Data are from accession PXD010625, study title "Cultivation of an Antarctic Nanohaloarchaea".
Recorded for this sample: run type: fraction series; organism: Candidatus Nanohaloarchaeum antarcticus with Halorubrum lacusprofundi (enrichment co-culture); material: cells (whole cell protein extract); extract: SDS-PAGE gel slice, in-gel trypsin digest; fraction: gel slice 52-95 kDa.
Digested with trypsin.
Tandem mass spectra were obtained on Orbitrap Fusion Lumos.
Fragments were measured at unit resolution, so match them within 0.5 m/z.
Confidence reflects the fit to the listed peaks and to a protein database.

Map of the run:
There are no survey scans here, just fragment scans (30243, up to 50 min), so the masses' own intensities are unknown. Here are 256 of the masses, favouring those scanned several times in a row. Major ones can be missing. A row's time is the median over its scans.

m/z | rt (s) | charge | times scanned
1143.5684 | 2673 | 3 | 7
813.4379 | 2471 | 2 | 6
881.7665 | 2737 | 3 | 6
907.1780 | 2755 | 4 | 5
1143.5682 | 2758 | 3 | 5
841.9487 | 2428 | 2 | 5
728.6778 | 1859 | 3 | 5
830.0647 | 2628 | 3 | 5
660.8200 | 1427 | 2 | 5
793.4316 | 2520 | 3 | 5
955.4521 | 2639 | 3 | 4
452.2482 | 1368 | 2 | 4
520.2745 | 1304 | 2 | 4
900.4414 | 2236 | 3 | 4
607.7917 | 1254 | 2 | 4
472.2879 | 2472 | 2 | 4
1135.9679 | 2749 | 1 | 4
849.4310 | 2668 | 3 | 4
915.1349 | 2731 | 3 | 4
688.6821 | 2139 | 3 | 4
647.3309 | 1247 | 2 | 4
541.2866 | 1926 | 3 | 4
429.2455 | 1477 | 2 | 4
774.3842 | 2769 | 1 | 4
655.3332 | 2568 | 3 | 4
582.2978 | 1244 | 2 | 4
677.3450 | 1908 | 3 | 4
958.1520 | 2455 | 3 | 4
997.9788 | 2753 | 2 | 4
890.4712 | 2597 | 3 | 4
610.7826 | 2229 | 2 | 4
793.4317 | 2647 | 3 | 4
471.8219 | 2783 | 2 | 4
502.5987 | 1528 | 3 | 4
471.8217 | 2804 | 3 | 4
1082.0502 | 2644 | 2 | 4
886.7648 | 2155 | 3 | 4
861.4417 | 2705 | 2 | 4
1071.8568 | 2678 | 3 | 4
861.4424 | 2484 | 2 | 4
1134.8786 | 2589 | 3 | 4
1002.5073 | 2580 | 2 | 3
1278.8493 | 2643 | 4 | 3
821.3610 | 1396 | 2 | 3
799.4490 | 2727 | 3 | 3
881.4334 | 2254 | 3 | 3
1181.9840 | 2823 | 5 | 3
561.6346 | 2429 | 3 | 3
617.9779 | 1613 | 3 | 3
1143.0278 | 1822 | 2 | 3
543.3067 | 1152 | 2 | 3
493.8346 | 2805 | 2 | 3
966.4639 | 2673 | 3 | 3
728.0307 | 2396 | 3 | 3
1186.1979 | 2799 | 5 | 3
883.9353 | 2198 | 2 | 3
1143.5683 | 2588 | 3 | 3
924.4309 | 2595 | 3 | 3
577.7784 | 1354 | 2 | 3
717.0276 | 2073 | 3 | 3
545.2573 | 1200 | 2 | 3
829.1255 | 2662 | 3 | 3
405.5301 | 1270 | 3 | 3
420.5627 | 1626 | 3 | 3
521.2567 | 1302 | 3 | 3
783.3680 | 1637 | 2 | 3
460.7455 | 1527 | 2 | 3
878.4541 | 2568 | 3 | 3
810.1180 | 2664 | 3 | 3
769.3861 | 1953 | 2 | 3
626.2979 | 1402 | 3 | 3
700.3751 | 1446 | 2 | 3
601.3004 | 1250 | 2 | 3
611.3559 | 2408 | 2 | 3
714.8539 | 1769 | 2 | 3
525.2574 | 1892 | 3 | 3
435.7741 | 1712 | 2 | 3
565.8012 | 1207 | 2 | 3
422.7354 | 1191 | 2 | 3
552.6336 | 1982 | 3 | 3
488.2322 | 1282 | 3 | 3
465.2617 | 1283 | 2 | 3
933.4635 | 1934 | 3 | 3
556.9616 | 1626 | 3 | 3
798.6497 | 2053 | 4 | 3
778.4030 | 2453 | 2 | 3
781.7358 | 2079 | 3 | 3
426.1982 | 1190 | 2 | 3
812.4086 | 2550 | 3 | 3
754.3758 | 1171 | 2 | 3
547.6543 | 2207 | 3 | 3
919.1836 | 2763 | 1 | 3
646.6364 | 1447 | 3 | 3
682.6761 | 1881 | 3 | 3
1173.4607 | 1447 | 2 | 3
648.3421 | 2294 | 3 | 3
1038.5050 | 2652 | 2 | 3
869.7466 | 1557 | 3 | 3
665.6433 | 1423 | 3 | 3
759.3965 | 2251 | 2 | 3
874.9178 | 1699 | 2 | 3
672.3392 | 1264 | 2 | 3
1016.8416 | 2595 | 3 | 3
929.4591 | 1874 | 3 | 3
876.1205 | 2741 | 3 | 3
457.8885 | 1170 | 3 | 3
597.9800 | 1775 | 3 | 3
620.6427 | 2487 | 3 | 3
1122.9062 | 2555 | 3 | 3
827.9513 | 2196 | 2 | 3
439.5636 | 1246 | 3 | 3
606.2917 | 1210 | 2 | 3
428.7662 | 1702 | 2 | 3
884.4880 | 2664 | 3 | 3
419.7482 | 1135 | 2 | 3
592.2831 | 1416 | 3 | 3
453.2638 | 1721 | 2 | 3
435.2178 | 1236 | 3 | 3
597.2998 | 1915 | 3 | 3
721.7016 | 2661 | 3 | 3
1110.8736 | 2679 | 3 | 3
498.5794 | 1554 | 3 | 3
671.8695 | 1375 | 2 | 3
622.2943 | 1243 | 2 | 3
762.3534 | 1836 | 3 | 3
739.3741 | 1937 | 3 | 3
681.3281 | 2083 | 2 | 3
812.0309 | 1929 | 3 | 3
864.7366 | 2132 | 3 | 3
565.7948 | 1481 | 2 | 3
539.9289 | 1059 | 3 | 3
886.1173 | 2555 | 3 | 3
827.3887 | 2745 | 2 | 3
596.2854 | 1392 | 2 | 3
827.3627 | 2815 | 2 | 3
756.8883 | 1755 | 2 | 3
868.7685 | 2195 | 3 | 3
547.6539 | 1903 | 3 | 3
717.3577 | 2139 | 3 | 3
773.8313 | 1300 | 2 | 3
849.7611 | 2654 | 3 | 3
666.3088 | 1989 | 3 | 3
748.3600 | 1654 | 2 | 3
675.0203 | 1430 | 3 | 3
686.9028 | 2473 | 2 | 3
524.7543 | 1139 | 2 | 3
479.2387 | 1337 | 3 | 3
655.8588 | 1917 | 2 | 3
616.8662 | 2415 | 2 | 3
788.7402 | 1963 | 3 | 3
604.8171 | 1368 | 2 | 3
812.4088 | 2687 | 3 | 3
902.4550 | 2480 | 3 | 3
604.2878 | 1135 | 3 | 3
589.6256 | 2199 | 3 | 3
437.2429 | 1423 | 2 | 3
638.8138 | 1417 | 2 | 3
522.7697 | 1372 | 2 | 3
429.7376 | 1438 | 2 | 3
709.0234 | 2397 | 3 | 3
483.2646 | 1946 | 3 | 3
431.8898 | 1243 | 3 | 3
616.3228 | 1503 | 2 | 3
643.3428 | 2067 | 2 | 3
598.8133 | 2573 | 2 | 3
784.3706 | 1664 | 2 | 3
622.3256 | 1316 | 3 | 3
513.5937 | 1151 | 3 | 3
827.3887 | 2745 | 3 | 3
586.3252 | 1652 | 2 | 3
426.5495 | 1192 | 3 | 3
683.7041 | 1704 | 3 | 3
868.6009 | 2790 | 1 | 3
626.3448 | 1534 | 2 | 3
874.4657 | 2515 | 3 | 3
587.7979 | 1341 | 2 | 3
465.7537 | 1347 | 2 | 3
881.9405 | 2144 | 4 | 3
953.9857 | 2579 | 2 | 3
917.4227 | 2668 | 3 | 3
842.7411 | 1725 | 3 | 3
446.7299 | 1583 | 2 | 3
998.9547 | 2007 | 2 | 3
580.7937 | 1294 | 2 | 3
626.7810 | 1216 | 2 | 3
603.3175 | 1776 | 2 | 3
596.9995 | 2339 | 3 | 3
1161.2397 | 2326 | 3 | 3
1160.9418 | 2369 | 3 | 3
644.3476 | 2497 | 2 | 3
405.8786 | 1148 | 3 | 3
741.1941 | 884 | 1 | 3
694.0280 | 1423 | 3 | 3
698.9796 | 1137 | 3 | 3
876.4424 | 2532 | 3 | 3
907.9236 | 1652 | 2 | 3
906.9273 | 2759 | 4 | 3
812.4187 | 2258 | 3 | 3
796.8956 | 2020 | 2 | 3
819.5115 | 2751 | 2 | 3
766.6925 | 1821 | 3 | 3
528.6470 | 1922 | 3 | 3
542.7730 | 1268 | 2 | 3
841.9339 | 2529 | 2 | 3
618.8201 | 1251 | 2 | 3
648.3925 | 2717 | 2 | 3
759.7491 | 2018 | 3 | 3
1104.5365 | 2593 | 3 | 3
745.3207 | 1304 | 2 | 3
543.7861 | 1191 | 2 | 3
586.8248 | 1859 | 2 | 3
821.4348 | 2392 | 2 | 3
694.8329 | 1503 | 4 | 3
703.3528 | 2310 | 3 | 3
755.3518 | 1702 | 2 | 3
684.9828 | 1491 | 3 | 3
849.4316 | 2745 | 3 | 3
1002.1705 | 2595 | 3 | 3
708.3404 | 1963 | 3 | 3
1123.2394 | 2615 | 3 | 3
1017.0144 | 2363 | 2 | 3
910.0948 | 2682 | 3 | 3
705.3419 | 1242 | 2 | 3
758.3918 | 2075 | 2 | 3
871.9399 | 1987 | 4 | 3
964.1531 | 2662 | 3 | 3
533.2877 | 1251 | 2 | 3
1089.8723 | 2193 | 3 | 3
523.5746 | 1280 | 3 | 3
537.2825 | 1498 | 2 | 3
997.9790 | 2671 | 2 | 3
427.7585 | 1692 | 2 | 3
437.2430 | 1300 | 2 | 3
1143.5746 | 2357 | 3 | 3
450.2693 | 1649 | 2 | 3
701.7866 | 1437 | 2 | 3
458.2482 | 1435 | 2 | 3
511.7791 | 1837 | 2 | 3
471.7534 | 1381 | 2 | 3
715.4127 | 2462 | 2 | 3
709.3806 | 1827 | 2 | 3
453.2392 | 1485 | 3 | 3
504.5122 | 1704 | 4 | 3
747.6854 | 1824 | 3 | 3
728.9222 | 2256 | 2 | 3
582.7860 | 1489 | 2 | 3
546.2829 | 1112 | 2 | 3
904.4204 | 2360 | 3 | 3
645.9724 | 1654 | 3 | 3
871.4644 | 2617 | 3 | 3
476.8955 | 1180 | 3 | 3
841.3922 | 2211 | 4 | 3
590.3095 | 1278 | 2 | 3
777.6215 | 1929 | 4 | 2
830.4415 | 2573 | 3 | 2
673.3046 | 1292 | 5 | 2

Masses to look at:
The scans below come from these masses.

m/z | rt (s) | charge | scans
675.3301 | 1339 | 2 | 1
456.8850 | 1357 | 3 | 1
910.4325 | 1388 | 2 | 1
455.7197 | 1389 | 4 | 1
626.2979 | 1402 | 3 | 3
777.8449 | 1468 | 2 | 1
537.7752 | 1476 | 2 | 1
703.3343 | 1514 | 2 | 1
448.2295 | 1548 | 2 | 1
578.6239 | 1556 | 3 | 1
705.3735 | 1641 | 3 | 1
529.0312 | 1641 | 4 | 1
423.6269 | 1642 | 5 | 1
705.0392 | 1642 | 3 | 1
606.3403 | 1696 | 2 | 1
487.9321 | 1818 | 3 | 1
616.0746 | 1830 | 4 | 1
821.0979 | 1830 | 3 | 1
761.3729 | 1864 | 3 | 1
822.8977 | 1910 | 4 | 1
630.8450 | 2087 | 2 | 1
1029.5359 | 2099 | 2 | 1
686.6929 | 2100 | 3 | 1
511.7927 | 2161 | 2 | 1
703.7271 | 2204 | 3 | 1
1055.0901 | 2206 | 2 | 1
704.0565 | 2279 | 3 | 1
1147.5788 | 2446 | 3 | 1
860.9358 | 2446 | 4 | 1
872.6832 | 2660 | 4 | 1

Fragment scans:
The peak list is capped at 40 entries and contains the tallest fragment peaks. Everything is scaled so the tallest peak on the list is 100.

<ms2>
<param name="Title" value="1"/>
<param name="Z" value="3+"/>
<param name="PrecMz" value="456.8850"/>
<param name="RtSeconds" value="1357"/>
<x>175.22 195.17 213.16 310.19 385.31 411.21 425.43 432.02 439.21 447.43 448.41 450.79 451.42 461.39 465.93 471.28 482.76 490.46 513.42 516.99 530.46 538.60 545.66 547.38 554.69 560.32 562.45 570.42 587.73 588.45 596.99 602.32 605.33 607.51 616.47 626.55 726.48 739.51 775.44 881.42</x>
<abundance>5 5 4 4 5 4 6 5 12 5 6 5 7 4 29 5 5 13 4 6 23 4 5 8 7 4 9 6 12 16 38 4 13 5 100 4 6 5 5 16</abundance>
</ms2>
Peak assignments: y1+ +R = 175.22; y6+ = 588.45; y8++ +WR = 465.93; y9++ +E = 530.46; y10++ +D = 587.73; y11++ +G = 616.47; b2+ +HG = 195.17; b3+ +D = 310.19; b4+ +E = 439.21; b10++ = 562.45; y6-H2O+ = 570.42; y7-H2O+ = 726.48
First choice: HGDEWREAAAAR
Estimated probability: 0.99

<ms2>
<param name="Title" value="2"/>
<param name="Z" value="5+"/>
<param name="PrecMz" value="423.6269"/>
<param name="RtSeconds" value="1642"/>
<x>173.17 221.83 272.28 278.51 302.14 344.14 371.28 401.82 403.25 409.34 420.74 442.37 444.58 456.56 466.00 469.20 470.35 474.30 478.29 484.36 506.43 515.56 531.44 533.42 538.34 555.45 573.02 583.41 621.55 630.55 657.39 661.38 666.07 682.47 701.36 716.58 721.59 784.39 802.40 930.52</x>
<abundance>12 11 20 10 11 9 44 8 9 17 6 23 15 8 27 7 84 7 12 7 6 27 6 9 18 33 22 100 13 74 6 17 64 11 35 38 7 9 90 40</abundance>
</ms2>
Peak assignments: y2+ +PR = 272.28; y3+ +H = 409.34; y4+ +E = 538.34; y5+ +Y = 701.36; y6+ +T = 802.40; y6++ = 401.82; y7+ +K = 930.52; y8++ +V = 515.56; y9++ +D = 573.02; y10++ +D = 630.55; y10+++ = 420.74; y11++ +A = 666.07; y11+++ = 444.58; y12++ +T = 716.58; y12+++ = 478.29; b3+ +VRD = 371.28; b4+ +V = 470.35; b5+ +L = 583.41; b6+ +V = 682.47; y6-H2O+ = 784.39; y10-H2O++ = 621.55; a4+ = 442.37; a5+ = 555.45
First choice: VRDVLVTADDVKTYEHPR at M+1
Estimated probability: 0.99

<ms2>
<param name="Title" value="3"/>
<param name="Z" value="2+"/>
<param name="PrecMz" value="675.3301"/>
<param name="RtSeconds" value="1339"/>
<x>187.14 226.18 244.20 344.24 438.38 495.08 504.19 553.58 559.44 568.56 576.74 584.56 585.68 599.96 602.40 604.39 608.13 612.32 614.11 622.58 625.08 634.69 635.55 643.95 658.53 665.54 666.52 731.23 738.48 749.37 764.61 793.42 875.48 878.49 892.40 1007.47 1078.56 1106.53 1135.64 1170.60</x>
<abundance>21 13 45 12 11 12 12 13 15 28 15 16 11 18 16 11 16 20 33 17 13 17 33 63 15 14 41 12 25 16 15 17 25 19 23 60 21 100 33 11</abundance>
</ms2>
Peak assignments: y2+ +PK = 244.20; y6+ = 738.48; y7+ +H = 875.48; y7++ = 438.38; y9+ +EM = 1135.64; y9++ = 568.56; y10++ +I = 625.08; b3+ +TIE = 344.24; b5+ +MH = 612.32; b6+ +H = 749.37; b7+ +E = 878.49; b8+ +E = 1007.47; b9+ +V = 1106.53; b10++ +P = 602.40; y2-H2O+ = 226.18; y9-H2O++ = 559.44; a2+ = 187.14; a9+ = 1078.56; prec-H2O++ = 666.52
First choice: TIEMHHEEVPK
Estimated probability: 0.99

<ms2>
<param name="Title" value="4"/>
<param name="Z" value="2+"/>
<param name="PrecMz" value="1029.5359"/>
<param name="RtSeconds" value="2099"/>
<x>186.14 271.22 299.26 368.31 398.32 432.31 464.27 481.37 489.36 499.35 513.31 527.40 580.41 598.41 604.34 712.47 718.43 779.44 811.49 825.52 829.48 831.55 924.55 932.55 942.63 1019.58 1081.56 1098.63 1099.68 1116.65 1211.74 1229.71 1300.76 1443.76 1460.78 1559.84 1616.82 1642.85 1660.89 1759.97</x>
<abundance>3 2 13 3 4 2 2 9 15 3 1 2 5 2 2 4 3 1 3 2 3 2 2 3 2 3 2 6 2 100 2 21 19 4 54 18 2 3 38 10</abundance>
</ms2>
Peak assignments: y4+ = 432.31; y5+ +G = 489.36; y6+ +D = 604.34; y7+ +N = 718.43; y8+ +L = 831.55; y9+ +T = 932.55; y10+ +S = 1019.58; y11+ +P = 1116.65; y12+ +L = 1229.71; y13+ +A = 1300.76; y14+ +C(+57.02) = 1460.78; y15+ +V = 1559.84; y16+ +T = 1660.89; y17+ +V = 1759.97; b2+ +NA = 186.14; b3+ +L = 299.26; b4+ +V = 398.32; b5+ +T = 499.35; b6+ +V = 598.41; b8+ +C(+57.02)A = 829.48; b9+ +L = 942.63; y12-H2O+ = 1211.74; y14-NH3+ = 1443.76; y16-H2O+ = 1642.85; b5-H2O+ = 481.37; b6-H2O+ = 580.41; b8-H2O+ = 811.49; b9-H2O+ = 924.55; a3+ = 271.22
First choice: NALVTVC(+57.02)ALPSTLNDGAVSR
Estimated probability: 0.99

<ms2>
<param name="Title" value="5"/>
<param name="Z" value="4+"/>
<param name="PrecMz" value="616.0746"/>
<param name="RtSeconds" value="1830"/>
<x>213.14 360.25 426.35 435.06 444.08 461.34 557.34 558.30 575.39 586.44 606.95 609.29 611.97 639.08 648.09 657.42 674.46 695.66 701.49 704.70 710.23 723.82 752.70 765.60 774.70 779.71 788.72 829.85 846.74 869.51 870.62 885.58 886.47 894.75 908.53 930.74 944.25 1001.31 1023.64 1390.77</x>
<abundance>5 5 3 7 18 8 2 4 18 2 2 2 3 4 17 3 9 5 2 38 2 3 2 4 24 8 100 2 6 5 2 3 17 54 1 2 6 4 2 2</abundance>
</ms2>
Peak assignments: y3+ +GQR = 360.25; y4+ +T = 461.34; y5+ +N = 575.39; y6+ +V = 674.46; y8+ +PD = 886.47; y8++ = 444.08; b8+ = 908.53; b9+ +D = 1023.64; b11++ +RD = 648.09; b12++ +I = 704.70; b14++ +PA = 788.72; b16++ +PD = 894.75; b17++ +V = 944.25; b18++ +N = 1001.31; y5-H2O+ = 557.34; y5-NH3+ = 558.30; y6-NH3+ = 657.42; y8-NH3+ = 869.51; b11-H2O++ = 639.08; b16-H2O++ = 885.58; b7+ or b14-H2O++ = 779.71; prec-H2O++++ = 611.97; y8-NH3+ iso1 = 870.62
First choice: ELRPLIGEDRDIPAPDVNTGQR
Estimated probability: 0.99

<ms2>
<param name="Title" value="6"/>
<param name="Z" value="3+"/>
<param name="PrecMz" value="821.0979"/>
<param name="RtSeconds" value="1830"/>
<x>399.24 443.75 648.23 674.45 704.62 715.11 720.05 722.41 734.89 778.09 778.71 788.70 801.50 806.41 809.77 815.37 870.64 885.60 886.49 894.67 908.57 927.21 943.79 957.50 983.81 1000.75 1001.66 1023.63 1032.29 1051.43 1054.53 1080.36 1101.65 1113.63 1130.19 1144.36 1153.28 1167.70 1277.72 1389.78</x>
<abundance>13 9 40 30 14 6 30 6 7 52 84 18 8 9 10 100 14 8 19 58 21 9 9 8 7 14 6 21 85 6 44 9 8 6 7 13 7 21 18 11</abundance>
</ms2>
The same neutral mass as scan 5, at another charge and at about the same time. The peaks in common include scan 5's b9+, b11++, b12++, b14++, b16++, y6+, y8+ and y8++.
Peak assignments: y6+ = 674.45; y8+ +PD = 886.49; y8++ = 443.75; y9+ +A = 957.50; y10+ +P = 1054.53; y11+ +I = 1167.70; y13++ +RD = 720.05; y16++ +GED = 870.64; y17++ +I = 927.21; y18++ +L = 983.81; y19++ +P = 1032.29; b3+ +ELR = 399.24; b6+ +PLI = 722.41; b8+ +GE = 908.57; b9+ +D = 1023.63; b11++ +RD = 648.23; b12++ +I = 704.62; b14++ +PA = 788.70; b16++ +PD = 894.67; b19++ +VNT = 1051.43; b20++ +G = 1080.36; b21++ +Q = 1144.36; b11-NH3+ = 1277.72; b12-H2O+ = 1389.78; b16-H2O++ = 885.60; prec-H2O+++ = 815.37
First choice: ELRPLIGEDRDIPAPDVNTGQR
Estimated probability: 0.99

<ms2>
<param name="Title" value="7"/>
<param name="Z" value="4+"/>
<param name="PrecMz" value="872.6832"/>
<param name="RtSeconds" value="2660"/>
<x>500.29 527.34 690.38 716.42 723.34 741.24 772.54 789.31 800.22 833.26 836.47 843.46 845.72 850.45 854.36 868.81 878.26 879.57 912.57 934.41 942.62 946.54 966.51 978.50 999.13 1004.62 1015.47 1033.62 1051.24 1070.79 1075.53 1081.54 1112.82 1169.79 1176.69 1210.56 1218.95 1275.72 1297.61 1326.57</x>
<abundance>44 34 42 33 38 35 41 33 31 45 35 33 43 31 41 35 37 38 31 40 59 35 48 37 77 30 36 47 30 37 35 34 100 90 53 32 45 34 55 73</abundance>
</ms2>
Peak assignments: y5+ = 527.34; y6+ +Y = 690.38; y7+ +V = 789.31; y10+ +GND = 1075.53; y11+ +T = 1176.69; y12+ +V = 1275.72; y17++ = 878.26; y18++ +E = 942.62; y19++ +L = 999.13; y21++ +NL = 1112.82; y23++ +VL = 1218.95; y25++ +NT = 1326.57; b8+ = 723.34; b9+ +I = 836.47
First choice: AFASGM(+15.99)AAINTVLNLLEAGDHVVTGNDVYGGTHR at M+1
Estimated probability: 0.90

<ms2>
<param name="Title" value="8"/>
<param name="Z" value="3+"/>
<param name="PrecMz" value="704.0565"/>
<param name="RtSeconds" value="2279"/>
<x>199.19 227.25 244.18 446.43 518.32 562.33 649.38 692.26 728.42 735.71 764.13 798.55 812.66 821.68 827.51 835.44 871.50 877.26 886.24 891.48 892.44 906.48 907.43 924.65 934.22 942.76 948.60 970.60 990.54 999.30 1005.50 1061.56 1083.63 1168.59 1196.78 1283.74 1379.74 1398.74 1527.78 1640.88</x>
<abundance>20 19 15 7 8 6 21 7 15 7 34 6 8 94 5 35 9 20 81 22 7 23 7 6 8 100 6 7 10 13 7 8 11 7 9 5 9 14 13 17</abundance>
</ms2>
Peak assignments: y2+ +PK = 244.18; y8+ = 871.50; y9+ +V = 970.60; y10+ +L = 1083.63; y11+ +L = 1196.78; y12++ +W = 692.26; y13++ +S = 735.71; y14++ +G = 764.13; y15++ +N(+0.98) = 821.68; y16++ +E = 886.24; y17++ +L = 942.76; y18++ +L = 999.30; b2+ +LL = 227.25; b7+ = 728.42; b17++ = 934.22; y15-H2O++ = 812.66; y16-H2O++ = 877.26; a2+ = 199.19
First choice: LLLEN(+0.98)GSWLLVRPSGTEPK
Estimated probability: 0.90

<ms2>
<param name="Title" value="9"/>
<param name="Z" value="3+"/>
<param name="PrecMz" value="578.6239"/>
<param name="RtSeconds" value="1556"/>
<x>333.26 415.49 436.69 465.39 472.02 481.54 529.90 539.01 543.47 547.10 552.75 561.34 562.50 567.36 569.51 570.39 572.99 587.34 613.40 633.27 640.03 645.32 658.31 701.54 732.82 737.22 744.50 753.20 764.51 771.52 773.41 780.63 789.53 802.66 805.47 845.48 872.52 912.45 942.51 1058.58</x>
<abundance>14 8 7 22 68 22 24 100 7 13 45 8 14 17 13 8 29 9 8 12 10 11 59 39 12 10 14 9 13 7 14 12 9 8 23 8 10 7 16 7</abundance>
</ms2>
Peak assignments: y3+ +ASR = 333.26; y5+ +LD = 561.34; y7+ +PF = 805.47; y8++ +R = 481.54; y9++ +D = 539.01; y11++ +SD = 640.03; y13++ +GE = 732.82; b6+ = 658.31; b7+ +D = 773.41; b8++ +R = 465.39; b12++ = 701.54; b13++ +A = 737.22; b14++ +S = 780.63; y9-H2O+ = 1058.58; b8-NH3+ = 912.45; b14-H2O++ = 771.52; b10++ or y10-H2O++ = 587.34; prec-H2O+++ = 572.99
First choice: LRGESDDRPFLDASR
Estimated probability: 0.99

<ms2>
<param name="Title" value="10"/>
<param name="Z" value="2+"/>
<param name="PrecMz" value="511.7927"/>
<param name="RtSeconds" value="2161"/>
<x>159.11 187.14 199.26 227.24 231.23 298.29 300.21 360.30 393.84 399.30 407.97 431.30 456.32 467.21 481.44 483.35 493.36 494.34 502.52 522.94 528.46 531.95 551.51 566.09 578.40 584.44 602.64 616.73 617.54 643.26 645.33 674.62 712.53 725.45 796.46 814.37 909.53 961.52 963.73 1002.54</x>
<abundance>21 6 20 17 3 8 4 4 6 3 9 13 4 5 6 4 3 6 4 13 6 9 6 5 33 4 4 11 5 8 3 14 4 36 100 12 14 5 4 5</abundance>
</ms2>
Peak assignments: y3+ +ANR = 360.30; y4+ +A = 431.30; y5+ +F = 578.40; y6+ +F = 725.45; y7+ +A = 796.46; y8+ +L = 909.53; b2+ +LL = 227.24; b3+ +A = 298.29; b6-H2O+ = 645.33; a2+ = 199.26
First choice: LLAFFAANR
Estimated probability: 0.99

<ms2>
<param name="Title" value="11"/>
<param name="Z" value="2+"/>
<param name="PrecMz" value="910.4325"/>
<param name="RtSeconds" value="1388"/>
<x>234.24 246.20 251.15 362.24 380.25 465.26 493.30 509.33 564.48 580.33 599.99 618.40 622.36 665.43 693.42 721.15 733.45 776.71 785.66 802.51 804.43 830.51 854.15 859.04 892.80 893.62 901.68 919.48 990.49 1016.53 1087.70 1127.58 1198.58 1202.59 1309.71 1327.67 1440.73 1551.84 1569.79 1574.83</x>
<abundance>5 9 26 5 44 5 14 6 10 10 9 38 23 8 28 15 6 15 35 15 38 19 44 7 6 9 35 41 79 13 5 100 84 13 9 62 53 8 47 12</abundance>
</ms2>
Peak assignments: y2+ +AR = 246.20; y6+ = 618.40; y7+ +D = 733.45; y8+ +A = 804.43; y9+ +D = 919.48; y10+ +A = 990.49; y11+ +H = 1127.58; y11++ = 564.48; y12+ +A = 1198.58; y12++ = 599.99; y13+ +E = 1327.67; y14+ +L = 1440.73; y14++ = 721.15; y15+ +E = 1569.79; y15++ = 785.66; y16++ +H = 854.15; b2+ +LH = 251.15; b3+ +E = 380.25; b4+ +L = 493.30; b5+ +E = 622.36; b6+ +A = 693.42; b7+ +H = 830.51; b9+ +AD = 1016.53; b10+ +A = 1087.70; b11+ +D = 1202.59; b15+ = 1574.83; y13-H2O+ = 1309.71; y15-H2O+ = 1551.84; y15-H2O++ = 776.71; b2-NH3+ = 234.24; b3-H2O+ = 362.24; a4+ = 465.26; a6+ = 665.43; a7+ = 802.51; prec-H2O++ = 901.68
First choice: LHELEAHADADTAAEAR
Estimated probability: 0.99

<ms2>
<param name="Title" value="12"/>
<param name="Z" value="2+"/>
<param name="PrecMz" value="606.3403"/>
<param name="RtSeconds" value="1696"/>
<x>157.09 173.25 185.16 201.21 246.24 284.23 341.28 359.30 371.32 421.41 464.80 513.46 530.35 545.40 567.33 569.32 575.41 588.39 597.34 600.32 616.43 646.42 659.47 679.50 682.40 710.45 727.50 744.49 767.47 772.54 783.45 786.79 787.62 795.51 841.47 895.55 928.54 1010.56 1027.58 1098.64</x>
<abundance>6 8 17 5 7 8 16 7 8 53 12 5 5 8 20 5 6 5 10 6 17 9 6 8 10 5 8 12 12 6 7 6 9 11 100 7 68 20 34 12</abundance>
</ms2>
Peak assignments: y2+ +AR = 246.24; y3+ +I = 359.30; y5+ +AD = 545.40; y6+ +A = 616.43; y7+ +Q = 744.49; y8+ +P = 841.47; y8++ = 421.41; y9+ +S = 928.54; y9++ = 464.80; y10+ +V = 1027.58; y11+ +A = 1098.64; b2+ +IA = 185.16; b3+ +V = 284.23; b4+ +S = 371.32; y3-H2O+ = 341.28; y7-NH3+ = 727.50; y10-NH3+ = 1010.56; a8+ = 710.45; prec-H2O++ = 597.34
First choice: IAVSPQAADIAR
Estimated probability: 0.99

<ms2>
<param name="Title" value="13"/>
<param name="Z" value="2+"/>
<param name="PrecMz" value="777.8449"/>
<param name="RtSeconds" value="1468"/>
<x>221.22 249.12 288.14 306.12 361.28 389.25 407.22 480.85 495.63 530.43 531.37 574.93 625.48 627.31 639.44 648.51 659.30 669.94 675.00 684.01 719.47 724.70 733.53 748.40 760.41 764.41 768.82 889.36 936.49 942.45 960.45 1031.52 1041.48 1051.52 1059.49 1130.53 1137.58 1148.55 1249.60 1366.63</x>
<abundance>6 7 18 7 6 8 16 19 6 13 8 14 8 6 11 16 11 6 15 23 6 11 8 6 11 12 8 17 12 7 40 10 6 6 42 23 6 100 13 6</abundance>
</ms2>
Peak assignments: y6+ = 627.31; y7+ +H = 764.41; y9+ +GD = 936.49; y10+ +D = 1051.52; y11+ +P = 1148.55; y12+ +T = 1249.60; y12++ = 625.48; b3+ +ASF = 306.12; b4+ +T = 407.22; b12++ = 648.51; b13+ +A = 1366.63; b13++ = 684.01; y11-H2O+ = 1130.53; b3-H2O+ = 288.14; b7-NH3+ = 659.30; b12-H2O++ = 639.44; b13-H2O++ = 675.00; y11++ or b11-H2O++ = 574.93; b14++ or y14-H2O++ = 733.53; prec-H2O++ = 768.82
First choice: ASFTPDGDHHTEAVA
Estimated probability: 0.99

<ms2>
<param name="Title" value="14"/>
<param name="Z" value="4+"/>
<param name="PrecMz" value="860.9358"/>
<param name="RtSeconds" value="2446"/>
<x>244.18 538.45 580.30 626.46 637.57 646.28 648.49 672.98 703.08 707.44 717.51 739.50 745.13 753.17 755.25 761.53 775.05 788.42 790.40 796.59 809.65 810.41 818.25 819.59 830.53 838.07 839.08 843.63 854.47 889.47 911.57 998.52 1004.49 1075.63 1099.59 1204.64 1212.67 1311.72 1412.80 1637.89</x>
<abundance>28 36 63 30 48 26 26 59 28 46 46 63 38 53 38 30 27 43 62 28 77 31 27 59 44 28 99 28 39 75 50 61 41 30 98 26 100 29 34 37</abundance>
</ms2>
Peak assignments: y2+ +PK = 244.18; y7+ = 707.44; y8+ +F = 854.47; y9+ +G = 911.57; y10+ +S = 998.52; y11+ +T = 1099.59; y12+ +L = 1212.67; y13+ +V = 1311.72; y14+ +T = 1412.80; y17+ +PGA = 1637.89; y17++ = 819.59; b5+ = 580.30; b7+ +PI = 790.40; b8+ +V = 889.47; b10++ +DA = 538.45; b11+ +E = 1204.64; b12++ +S = 646.28; b14++ +AA = 717.51; b15++ +A = 753.17; b16++ +A = 788.42; b9+ or y21++ = 1004.49; y23++ or b10+ = 1075.63
First choice: LHDDVPIVDAESAAAAIDPGATVLTSGFGSVGYPK
Estimated probability: 0.99

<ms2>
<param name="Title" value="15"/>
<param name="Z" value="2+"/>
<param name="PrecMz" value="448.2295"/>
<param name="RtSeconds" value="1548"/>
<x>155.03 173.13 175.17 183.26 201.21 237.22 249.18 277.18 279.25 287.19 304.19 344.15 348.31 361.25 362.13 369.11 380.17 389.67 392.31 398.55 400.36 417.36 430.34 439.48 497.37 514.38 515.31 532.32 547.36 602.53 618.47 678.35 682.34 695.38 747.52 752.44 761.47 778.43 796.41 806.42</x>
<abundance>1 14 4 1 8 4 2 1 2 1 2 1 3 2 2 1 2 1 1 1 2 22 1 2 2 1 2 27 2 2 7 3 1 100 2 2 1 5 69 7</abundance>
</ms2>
Peak assignments: y1+ +R = 175.17; y3+ +LE = 417.36; y4+ +D = 532.32; y5+ +Y = 695.38; y5++ = 348.31; y6+ +T = 796.41; b2+ +VT = 201.21; y5-NH3+ = 678.35; y6-H2O+ = 778.43; a2+ = 173.13; prec-H2O++ = 439.48
First choice: VTYDLER
Estimated probability: 0.99

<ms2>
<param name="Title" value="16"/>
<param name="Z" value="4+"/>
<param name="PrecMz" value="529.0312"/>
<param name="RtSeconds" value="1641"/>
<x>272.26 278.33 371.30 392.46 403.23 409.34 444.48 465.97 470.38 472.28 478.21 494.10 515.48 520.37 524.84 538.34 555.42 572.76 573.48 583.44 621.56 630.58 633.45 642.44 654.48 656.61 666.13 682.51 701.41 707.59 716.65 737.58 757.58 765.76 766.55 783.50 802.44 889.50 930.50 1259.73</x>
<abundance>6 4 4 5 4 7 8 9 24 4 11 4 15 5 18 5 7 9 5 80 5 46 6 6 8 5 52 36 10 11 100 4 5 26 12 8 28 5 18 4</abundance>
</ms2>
Peak assignments: y2+ +PR = 272.26; y3+ +H = 409.34; y4+ +E = 538.34; y5+ +Y = 701.41; y6+ +T = 802.44; y7+ +K = 930.50; y8++ +V = 515.48; y9++ +D = 572.76; y10+ +D = 1259.73; y10++ = 630.58; y11++ +A = 666.13; y11+++ = 444.48; y12++ +T = 716.65; y12+++ = 478.21; y13++ +V = 765.76; b3+ +VRD = 371.30; b4+ +V = 470.38; b5+ +L = 583.44; b6+ +V = 682.51; b7+ +T = 783.50; b7++ = 392.46; b12++ = 656.61; y4-H2O+ = 520.37; y10-H2O++ = 621.56; a5+ = 555.42; a6+ = 654.48; y7++ or b13-H2O+++ = 465.97; prec-H2O++++ = 524.84
First choice: VRDVLVTADDVKTYEHPR
Estimated probability: 0.99

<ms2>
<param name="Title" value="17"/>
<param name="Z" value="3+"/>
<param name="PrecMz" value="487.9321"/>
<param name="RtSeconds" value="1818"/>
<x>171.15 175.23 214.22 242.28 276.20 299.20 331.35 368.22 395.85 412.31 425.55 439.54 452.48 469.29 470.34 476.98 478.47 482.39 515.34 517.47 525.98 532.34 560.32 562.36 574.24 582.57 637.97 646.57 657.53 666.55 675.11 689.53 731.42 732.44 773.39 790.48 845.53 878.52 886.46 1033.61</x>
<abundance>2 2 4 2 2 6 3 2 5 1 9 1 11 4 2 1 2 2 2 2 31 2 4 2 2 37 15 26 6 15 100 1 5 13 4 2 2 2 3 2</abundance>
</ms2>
Peak assignments: y6+ = 790.48; y6++ = 395.85; y7++ +I = 452.48; y8++ +F = 525.98; y9++ +L = 582.57; y10++ +Q = 646.57; y11++ +G = 675.11; b2+ +LG = 171.15; b3+ +Q = 299.20; y7-NH3+ = 886.46; y8-NH3+ = 1033.61; y10-H2O+++ = 425.55
First choice: LGQLFIEESNRR
Estimated probability: 0.99

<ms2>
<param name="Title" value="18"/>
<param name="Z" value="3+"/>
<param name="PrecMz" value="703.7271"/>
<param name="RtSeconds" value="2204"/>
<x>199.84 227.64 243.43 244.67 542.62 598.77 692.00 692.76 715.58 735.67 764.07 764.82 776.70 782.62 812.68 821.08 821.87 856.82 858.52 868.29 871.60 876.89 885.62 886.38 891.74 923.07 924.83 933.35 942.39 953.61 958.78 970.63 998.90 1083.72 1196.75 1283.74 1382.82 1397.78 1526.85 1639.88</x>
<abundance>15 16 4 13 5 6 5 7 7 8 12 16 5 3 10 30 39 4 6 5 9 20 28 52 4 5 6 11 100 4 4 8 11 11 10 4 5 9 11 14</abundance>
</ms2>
Against scan 8, this peptide measures about 0.99 Da lighter. Recurring here: that scan's y9+, y10+, y11+, y12++, y13++, y14++, y17++ and y18++.
Peak assignments: y7+ = 715.58; y8+ +R = 871.60; y9+ +V = 970.63; y10+ +L = 1083.72; y10++ = 542.62; y11+ +L = 1196.75; y11++ = 598.77; y12+ +W = 1382.82; y12++ = 692.00; y13++ +S = 735.67; y14+ +G = 1526.85; y14++ = 764.07; y15++ +N = 821.08; y17++ +LE = 942.39; y18++ +L = 998.90; y9-NH3+ = 953.61; b17-H2O++ = 924.83; y16-H2O++ or y16-NH3++ = 876.89; y16++ or a8+ = 885.62; y17-H2O++ or b17++ = 933.35
First choice: LLLENGSWLLVRPSGTEPK
Estimated probability: 0.99

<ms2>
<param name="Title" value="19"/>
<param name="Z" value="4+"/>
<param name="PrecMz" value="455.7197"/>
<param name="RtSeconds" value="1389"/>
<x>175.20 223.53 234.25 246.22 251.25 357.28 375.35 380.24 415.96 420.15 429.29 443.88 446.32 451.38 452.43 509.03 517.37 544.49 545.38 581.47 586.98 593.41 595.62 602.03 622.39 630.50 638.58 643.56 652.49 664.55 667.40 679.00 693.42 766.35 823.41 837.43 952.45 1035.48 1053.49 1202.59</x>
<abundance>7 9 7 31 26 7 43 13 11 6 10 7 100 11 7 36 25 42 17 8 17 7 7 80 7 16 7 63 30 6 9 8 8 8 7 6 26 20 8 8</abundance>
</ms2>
The same neutral mass as scan 11, in a different charge state and at about the same time. Recurring here: scan 11's b2+, b3+, b5+, b6+, b11+ and y2+.
Peak assignments: y1+ +R = 175.20; y2+ +A = 246.22; y3+ +E = 375.35; y4+ +A = 446.32; y5+ +A = 517.37; y13++ = 664.55; b2+ +LH = 251.25; b3+ +E = 380.24; b5+ +LE = 622.39; b6+ +A = 693.42; b7++ +H = 415.96; b9++ +AD = 509.03; b10++ +A = 544.49; b11+ +D = 1202.59; b11++ = 602.03; b12++ +T = 652.49; b16++ = 823.41; y3-H2O+ = 357.28; y4-NH3+ = 429.29; b12-H2O++ = 643.56; b13-H2O++ = 679.00
First choice: LHELEAHADADTAAEAR
Estimated probability: 0.99

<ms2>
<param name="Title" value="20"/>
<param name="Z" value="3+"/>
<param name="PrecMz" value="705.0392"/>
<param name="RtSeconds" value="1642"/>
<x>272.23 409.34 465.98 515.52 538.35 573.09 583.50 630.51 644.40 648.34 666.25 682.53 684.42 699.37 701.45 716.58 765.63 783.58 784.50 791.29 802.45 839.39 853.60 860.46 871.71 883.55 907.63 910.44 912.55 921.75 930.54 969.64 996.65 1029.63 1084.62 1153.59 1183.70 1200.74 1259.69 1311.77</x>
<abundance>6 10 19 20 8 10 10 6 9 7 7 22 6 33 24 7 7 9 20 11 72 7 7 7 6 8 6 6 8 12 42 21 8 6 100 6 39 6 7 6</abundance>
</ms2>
Same neutral mass as scan 16, in a different charge state and at about the same time. Recurring here: scan 16's y5+, y6+, y7+, y8++, y9++, y10+, y10++ and y12++.
Peak assignments: y2+ +PR = 272.23; y3+ +H = 409.34; y4+ +E = 538.35; y5+ +Y = 701.45; y6+ +T = 802.45; y7+ +K = 930.54; y8+ +V = 1029.63; y8++ = 515.52; y9++ +D = 573.09; y10+ +D = 1259.69; y10++ = 630.51; y12++ +TA = 716.58; b6+ = 682.53; b7+ +T = 783.58; b9+ +AD = 969.64; b10+ +D = 1084.62; b11+ +V = 1183.70; b12+ +K = 1311.77; b16++ = 921.75; y5-NH3+ = 684.42; y6-H2O+ = 784.50; b7-H2O+ = 765.63; y7++ or b13-H2O+++ = 465.98; b5+ or b11-H2O++ = 583.50; y7-H2O+ or b16-H2O++ = 912.55; prec-H2O+++ = 699.37
First choice: VRDVLVTADDVKTYEHPR
Estimated probability: 0.99

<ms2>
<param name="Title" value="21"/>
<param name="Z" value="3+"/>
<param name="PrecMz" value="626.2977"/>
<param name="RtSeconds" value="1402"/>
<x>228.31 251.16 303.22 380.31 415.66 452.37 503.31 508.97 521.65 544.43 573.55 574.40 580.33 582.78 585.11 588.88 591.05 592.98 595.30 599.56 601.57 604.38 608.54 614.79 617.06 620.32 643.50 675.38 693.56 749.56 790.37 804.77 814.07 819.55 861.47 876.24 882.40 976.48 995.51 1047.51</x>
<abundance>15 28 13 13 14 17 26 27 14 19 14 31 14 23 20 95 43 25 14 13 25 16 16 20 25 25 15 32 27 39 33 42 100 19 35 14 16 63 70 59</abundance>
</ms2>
Relative to scan 11, this peptide measures about 57.02 Da heavier. Recurring here: scan 11's b2+ and b3+. Moved by the same mass: scan 11's y6+ to 675.38, y7+ to 790.37, y8+ to 861.47, y9+ to 976.48, y10+ to 1047.51.
Peak assignments: y4+ = 503.31; y5+ +A = 574.40; y6+ +T = 675.38; y7+ +D = 790.37; y8+ +A = 861.47; y9+ +D = 976.48; y10+ +A = 1047.51; y14++ = 749.56; y15++ +E = 814.07; y16++ +H = 882.40; y16+++ = 588.88; b2+ +LH = 251.16; b3+ +E = 380.31; b7++ = 415.66; b9++ +AD = 508.97; b10++ +A = 544.43; b5-H2O+ = 604.38; b12-H2O++ = 643.50; y11++ or b11-H2O++ = 592.98
First choice: LHELEAHADADTAAE(+57.02)AR
Estimated probability: 0.65

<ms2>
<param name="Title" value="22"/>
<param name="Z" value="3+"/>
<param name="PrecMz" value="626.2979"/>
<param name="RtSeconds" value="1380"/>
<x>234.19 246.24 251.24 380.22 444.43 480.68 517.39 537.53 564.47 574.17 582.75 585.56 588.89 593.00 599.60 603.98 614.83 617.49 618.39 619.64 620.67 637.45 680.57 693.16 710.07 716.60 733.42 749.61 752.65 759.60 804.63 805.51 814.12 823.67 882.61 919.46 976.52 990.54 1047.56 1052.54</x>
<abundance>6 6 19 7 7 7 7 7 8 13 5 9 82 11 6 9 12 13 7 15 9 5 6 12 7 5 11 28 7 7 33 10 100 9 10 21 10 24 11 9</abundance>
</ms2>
Peak assignments: y2+ +AR = 246.24; y5+ +AAE = 517.39; y7+ +DT = 733.42; y8+ +A = 804.63; y9+ +D = 919.46; y10+ +A = 990.54; y13++ +E(+57.02)AH = 693.16; y14++ +L = 749.61; y15++ +E = 814.12; y16++ +H = 882.61; y16+++ = 588.89; b2+ +LH = 251.24; b3+ +E = 380.22; b7++ = 444.43; b13++ = 716.60; y8+ iso1 = 805.51
First choice: LHELE(+57.02)AHADADTAAEAR
Estimated probability: 0.45
Alternative assignments: LHELEAH(+57.02)ADADTAAEAR, probability 0.30
Too few site-determining ions to place the modification firmly.

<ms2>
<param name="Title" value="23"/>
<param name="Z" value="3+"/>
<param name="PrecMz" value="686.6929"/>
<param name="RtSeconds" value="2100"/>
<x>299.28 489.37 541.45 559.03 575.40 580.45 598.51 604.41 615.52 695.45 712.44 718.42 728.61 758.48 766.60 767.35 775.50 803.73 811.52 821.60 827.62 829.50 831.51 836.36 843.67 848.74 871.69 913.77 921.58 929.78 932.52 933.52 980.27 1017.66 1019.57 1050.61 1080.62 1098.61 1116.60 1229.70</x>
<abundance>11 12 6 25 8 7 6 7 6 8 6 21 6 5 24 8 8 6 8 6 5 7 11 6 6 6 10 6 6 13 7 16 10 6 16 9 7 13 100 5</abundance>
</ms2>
Same neutral mass as scan 4, in a different charge state and at about the same time. Recurring here: that scan's y5+, y6+, y7+, y8+, y9+, y10+, y11+ and y12+.
Peak assignments: y5+ = 489.37; y6+ +D = 604.41; y7+ +N = 718.42; y8+ +L = 831.51; y9+ +T = 932.52; y10+ +S = 1019.57; y11+ +P = 1116.60; y11++ = 559.03; y12+ +L = 1229.70; y12++ = 615.52; b3+ +NAL = 299.28; b6+ +VTV = 598.51; b7+ +C(+57.02) = 758.48; b8+ +A = 829.50; y11-H2O+ = 1098.61; y17-H2O++ = 871.69; b6-H2O+ = 580.45; b8-H2O+ = 811.52; b19-H2O++ = 933.52
First choice: NALVTVC(+57.02)ALPSTLNDGAVSR
Estimated probability: 0.99

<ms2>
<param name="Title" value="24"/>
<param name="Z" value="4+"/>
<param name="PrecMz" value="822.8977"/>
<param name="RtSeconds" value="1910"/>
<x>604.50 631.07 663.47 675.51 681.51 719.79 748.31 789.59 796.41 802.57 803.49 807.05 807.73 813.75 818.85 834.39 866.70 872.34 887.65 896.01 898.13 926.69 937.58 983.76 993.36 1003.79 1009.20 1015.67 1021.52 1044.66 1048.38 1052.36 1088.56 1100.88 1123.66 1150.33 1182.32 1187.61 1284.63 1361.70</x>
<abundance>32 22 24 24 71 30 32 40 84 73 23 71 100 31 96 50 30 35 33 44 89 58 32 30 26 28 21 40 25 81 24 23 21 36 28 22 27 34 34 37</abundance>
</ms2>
Peak assignments: y6+ = 604.50; y7+ +A = 675.51; y8+ +N = 789.59; y12+ = 1284.63; b10+ = 1088.56; b11+ +V = 1187.61; b13++ +HI = 719.79; b16++ +NDQ = 898.13; b21++ = 1182.32; b23+++ +HN = 872.34; b24+++ +A = 896.01; b29+++ = 1048.38; b15++ or b22+++ = 834.39; y9+ or y17++ = 926.69; prec-H2O++++ = 818.85
First choice: DLAD(+14.02)RVEAGM(+15.99)VHINDQPINEDHNAPFGGVK
Estimated probability: 0.15
Alternative assignments: D(+14.02)LADRVEAGM(+15.99)VHINDQPINEDHNAPFGGVK, probability 0.15; DLADRVE(+14.02)AGM(+15.99)VHINDQPINEDHNAPFGGVK, probability 0.05
Too few site-determining ions to place the modification firmly.

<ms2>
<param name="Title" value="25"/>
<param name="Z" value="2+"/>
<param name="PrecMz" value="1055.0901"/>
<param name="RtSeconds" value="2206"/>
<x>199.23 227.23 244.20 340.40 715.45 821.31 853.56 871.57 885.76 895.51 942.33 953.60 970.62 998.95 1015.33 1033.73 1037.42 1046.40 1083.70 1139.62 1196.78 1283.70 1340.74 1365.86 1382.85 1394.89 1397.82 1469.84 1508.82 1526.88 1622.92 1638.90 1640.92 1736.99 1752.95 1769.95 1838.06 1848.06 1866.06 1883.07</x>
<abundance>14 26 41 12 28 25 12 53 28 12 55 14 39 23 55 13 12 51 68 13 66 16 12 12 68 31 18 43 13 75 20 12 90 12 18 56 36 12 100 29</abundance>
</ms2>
Same neutral mass as scan 18, at another charge and at about the same time. The peaks in common include scan 18's y9+, y10+, y11+, y12+, y14+, y15++, y17++ and y18++.
Peak assignments: y2+ +PK = 244.20; y7+ = 715.45; y8+ +R = 871.57; y9+ +V = 970.62; y10+ +L = 1083.70; y11+ +L = 1196.78; y12+ +W = 1382.85; y13+ +S = 1469.84; y14+ +G = 1526.88; y15+ +N = 1640.92; y15++ = 821.31; y16+ +E = 1769.95; y16++ = 885.76; y17+ +L = 1883.07; y17++ = 942.33; y18++ +L = 998.95; b2+ +LL = 227.23; b3+ +L = 340.40; b10+ = 1139.62; b12+ +VR = 1394.89; b16+ = 1736.99; b17+ +E = 1866.06; y8-H2O+ = 853.56; y9-NH3+ = 953.60; y12-NH3+ = 1365.86; y14-H2O+ = 1508.82; y15-H2O+ = 1622.92; y16-NH3+ = 1752.95; b8-H2O+ = 895.51; b17-H2O+ = 1848.06; a2+ = 199.23; prec-H2O++ = 1046.40
First choice: LLLENGSWLLVRPSGTEPK
Estimated probability: 0.99

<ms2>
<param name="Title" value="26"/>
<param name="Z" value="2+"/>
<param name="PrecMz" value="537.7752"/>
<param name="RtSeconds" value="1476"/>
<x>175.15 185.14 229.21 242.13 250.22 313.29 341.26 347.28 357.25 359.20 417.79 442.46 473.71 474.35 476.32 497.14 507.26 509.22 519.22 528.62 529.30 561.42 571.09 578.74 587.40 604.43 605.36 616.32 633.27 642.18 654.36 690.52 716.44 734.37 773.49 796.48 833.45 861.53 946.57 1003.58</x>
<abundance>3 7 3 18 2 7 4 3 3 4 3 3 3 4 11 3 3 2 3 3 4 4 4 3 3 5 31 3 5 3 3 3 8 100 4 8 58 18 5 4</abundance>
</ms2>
Peak assignments: y1+ +R = 175.15; y3+ +TA = 347.28; y4+ +E = 476.32; y5+ +E = 605.36; y6+ +E = 734.37; y7+ +V = 833.45; y8+ +L = 946.57; y9+ +G = 1003.58; b3+ +AGL = 242.13; b4+ +V = 341.26; y2-NH3+ = 229.21; y5-H2O+ = 587.40; y6-H2O+ = 716.44; a4+ = 313.29
First choice: AGLVEEETAR
Estimated probability: 0.99

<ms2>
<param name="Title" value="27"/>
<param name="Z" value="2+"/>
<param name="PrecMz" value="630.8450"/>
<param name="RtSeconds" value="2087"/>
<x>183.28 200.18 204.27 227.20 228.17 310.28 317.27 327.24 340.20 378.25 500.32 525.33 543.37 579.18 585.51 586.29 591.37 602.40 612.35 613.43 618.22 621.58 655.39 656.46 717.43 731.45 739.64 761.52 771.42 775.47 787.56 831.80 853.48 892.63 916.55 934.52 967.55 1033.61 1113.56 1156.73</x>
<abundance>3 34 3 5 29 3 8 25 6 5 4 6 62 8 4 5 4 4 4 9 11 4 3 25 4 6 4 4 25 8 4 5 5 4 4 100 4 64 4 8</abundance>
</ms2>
Peak assignments: y2+ +GK = 204.27; y3+ +I = 317.27; y5+ +PE = 543.37; y6+ +I = 656.46; y7+ +D = 771.42; y8+ +Y = 934.52; y9+ +V = 1033.61; b2+ +NL = 228.17; b3+ +V = 327.24; y5-H2O+ = 525.33; b3-NH3+ = 310.28; a2+ = 200.18; a7+ = 787.56
First choice: NLVYDIPEIGK
Estimated probability: 0.99

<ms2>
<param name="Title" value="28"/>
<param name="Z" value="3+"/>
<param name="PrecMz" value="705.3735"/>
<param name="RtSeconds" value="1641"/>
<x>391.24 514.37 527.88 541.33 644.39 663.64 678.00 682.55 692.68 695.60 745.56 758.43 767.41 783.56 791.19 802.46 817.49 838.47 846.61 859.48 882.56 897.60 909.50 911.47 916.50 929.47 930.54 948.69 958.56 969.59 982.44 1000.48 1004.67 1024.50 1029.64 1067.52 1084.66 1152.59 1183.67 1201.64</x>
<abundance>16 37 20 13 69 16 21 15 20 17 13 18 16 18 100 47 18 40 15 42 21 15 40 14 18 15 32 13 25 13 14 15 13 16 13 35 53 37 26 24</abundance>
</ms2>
Peak assignments: y6+ = 802.46; y7+ +K = 930.54; y8+ +V = 1029.64; y16++ = 929.47; b6+ = 682.55; b7+ +T = 783.56; b9+ +AD = 969.59; b10+ +D = 1084.66; b11+ +V = 1183.67; y3-H2O+ = 391.24
First choice: VRDVLVTADDVKTYEHPR at M+1
Estimated probability: 0.90

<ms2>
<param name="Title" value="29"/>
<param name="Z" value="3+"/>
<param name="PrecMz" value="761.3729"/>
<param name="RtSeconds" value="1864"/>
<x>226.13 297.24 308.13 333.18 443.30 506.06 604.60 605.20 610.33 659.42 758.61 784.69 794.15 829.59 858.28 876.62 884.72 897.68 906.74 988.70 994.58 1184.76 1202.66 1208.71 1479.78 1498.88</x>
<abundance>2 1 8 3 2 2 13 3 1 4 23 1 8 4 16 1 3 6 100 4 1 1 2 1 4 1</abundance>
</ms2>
Peak assignments: y3+ +TGR = 333.18; y11+ = 1202.66; y12++ +D = 659.42; y14++ +PT = 758.61; y15++ +A = 794.15; y16++ +A = 829.59; y17++ +G = 858.28; y18++ +P = 906.74; b3+ +SGY = 308.13; y18-H2O++ = 897.68; y5+ or y18+++ = 604.60
First choice: SGYYPGAAPTDVTLVADRDTGR
Estimated probability: 0.90

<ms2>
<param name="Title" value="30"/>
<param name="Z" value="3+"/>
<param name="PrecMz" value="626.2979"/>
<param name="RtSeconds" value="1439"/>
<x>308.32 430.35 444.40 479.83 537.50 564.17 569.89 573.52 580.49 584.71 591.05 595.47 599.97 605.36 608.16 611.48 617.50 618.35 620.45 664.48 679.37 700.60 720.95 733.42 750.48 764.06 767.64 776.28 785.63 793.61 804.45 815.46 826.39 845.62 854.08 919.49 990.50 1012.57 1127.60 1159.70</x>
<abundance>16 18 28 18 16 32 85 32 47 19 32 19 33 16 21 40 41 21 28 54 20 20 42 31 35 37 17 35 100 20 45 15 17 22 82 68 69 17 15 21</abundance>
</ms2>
Against scan 11, this peptide measures about 57.02 Da heavier. Shared peaks include that scan's y8+, y9+, y10+, y11+, y11++, y12++, y14++ and y15++. Shifted by that mass: that scan's b2+ to 308.32, b5+ to 679.37, b6+ to 750.48.
Peak assignments: y6+ = 618.35; y7+ +D = 733.42; y8+ +A = 804.45; y9+ +D = 919.49; y10+ +A = 990.50; y11+ +H = 1127.60; y11++ = 564.17; y12++ +A = 599.97; y13++ +E = 664.48; y14++ +L = 720.95; y15++ +E = 785.63; b2+ +LH(+57.02) = 308.32; b5+ +ELE = 679.37; b6+ +A = 750.48; b7++ +H = 444.40; b8++ +A = 479.83; b9++ +D = 537.50; prec-H2O+++ = 620.45
First choice: LH(+57.02)ELEAHADADTAAEAR
Estimated probability: 0.55
Alternative assignments: (+57.02)-LHELEAHADADTAAEAR, probability 0.30
Too few site-determining ions to place the modification firmly.

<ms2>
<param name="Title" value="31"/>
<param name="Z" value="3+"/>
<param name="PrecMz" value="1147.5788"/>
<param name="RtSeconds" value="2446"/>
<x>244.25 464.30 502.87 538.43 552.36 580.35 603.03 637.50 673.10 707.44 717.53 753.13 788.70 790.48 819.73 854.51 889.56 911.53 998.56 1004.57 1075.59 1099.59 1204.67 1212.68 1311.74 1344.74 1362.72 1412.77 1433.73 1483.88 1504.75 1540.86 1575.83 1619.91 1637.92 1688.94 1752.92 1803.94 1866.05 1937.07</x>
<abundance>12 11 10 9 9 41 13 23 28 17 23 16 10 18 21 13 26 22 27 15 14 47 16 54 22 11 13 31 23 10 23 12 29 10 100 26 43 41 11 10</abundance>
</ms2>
Same neutral mass as scan 14, at another charge and at about the same time. Recurring here: that scan's y9+, y10+, y11+, y12+, y13+, y14+, y17+ and y17++.
Peak assignments: y2+ +PK = 244.25; y4+ +GY = 464.30; y7+ +GSV = 707.44; y8+ +F = 854.51; y9+ +G = 911.53; y10+ +S = 998.56; y11+ +T = 1099.59; y12+ +L = 1212.68; y13+ +V = 1311.74; y14+ +T = 1412.77; y15+ +A = 1483.88; y16+ +G = 1540.86; y17+ +P = 1637.92; y17++ = 819.73; y18+ +D = 1752.92; y19+ +I = 1866.05; y20+ +A = 1937.07; b5+ = 580.35; b7+ +PI = 790.48; b8+ +V = 889.56; b9++ +D = 502.87; b10++ +A = 538.43; b11+ +E = 1204.67; b11++ = 603.03; b13+ +SA = 1362.72; b14+ +A = 1433.73; b14++ = 717.53; b15+ +A = 1504.75; b15++ = 753.13; b16+ +A = 1575.83; b16++ = 788.70; b17+ +I = 1688.94; b18+ +D = 1803.94; y17-H2O+ = 1619.91; b12-H2O++ = 637.50; b13-H2O+ = 1344.74; a5+ = 552.36; b9+ or y21++ = 1004.57; b10+ or y23++ = 1075.59
First choice: LHDDVPIVDAESAAAAIDPGATVLTSGFGSVGYPK
Estimated probability: 0.99

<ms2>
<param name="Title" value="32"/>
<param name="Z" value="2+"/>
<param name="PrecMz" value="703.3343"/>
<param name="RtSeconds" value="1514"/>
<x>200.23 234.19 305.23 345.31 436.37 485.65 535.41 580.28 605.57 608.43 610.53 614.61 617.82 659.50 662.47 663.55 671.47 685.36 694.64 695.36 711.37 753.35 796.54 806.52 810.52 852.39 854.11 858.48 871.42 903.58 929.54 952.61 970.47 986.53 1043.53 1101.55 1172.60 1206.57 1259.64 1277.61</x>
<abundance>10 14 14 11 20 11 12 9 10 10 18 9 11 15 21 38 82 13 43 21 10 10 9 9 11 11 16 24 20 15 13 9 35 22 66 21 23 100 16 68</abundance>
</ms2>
Peak assignments: y2+ +SK = 234.19; y3+ +A = 305.23; y4+ +M = 436.37; y5+ +V = 535.41; y6+ +C(+57.02) = 695.36; y7+ +Y = 858.48; y8+ +A = 929.54; y9+ +G = 986.53; y10+ +G = 1043.53; y11+ +Y = 1206.57; y12+ +A = 1277.61; b2+ +KA = 200.23; b7+ = 711.37; b8+ +C(+57.02) = 871.42; b9+ +V = 970.47; b10+ +M = 1101.55; b11+ +A = 1172.60; b12+ +S = 1259.64; b3-H2O+ = 345.31; prec-H2O++ = 694.64
First choice: KAYGGAYC(+57.02)VMASK
Estimated probability: 0.99

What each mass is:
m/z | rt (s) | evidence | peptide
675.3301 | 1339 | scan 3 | TIEMHHEEVPK
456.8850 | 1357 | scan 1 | HGDEWREAAAAR
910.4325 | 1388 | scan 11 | LHELEAHADADTAAEAR
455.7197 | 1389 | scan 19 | LHELEAHADADTAAEAR
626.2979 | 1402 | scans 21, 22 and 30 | LHELEAHADADTAAE(+57.02)AR (uncertain)
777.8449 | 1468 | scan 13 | ASFTPDGDHHTEAVA
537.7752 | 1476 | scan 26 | AGLVEEETAR
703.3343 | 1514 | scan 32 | KAYGGAYC(+57.02)VMASK
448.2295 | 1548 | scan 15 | VTYDLER
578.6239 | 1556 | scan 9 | LRGESDDRPFLDASR
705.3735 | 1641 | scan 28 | VRDVLVTADDVKTYEHPR at M+1
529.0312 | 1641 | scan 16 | VRDVLVTADDVKTYEHPR
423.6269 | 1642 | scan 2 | VRDVLVTADDVKTYEHPR at M+1
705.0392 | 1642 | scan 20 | VRDVLVTADDVKTYEHPR
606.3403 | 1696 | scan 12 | IAVSPQAADIAR
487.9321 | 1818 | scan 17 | LGQLFIEESNRR
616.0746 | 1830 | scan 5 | ELRPLIGEDRDIPAPDVNTGQR
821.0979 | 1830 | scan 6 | ELRPLIGEDRDIPAPDVNTGQR
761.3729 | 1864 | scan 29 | SGYYPGAAPTDVTLVADRDTGR
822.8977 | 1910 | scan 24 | DLAD(+14.02)RVEAGM(+15.99)VHINDQPINEDHNAPFGGVK (only a guess)
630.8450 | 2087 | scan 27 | NLVYDIPEIGK
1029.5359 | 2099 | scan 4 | NALVTVC(+57.02)ALPSTLNDGAVSR
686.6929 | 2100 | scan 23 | NALVTVC(+57.02)ALPSTLNDGAVSR
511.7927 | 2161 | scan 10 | LLAFFAANR
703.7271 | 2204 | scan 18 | LLLENGSWLLVRPSGTEPK
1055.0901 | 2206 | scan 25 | LLLENGSWLLVRPSGTEPK
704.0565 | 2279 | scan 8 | LLLEN(+0.98)GSWLLVRPSGTEPK
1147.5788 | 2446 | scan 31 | LHDDVPIVDAESAAAAIDPGATVLTSGFGSVGYPK
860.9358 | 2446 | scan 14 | LHDDVPIVDAESAAAAIDPGATVLTSGFGSVGYPK
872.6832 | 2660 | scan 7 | AFASGM(+15.99)AAINTVLNLLEAGDHVVTGNDVYGGTHR at M+1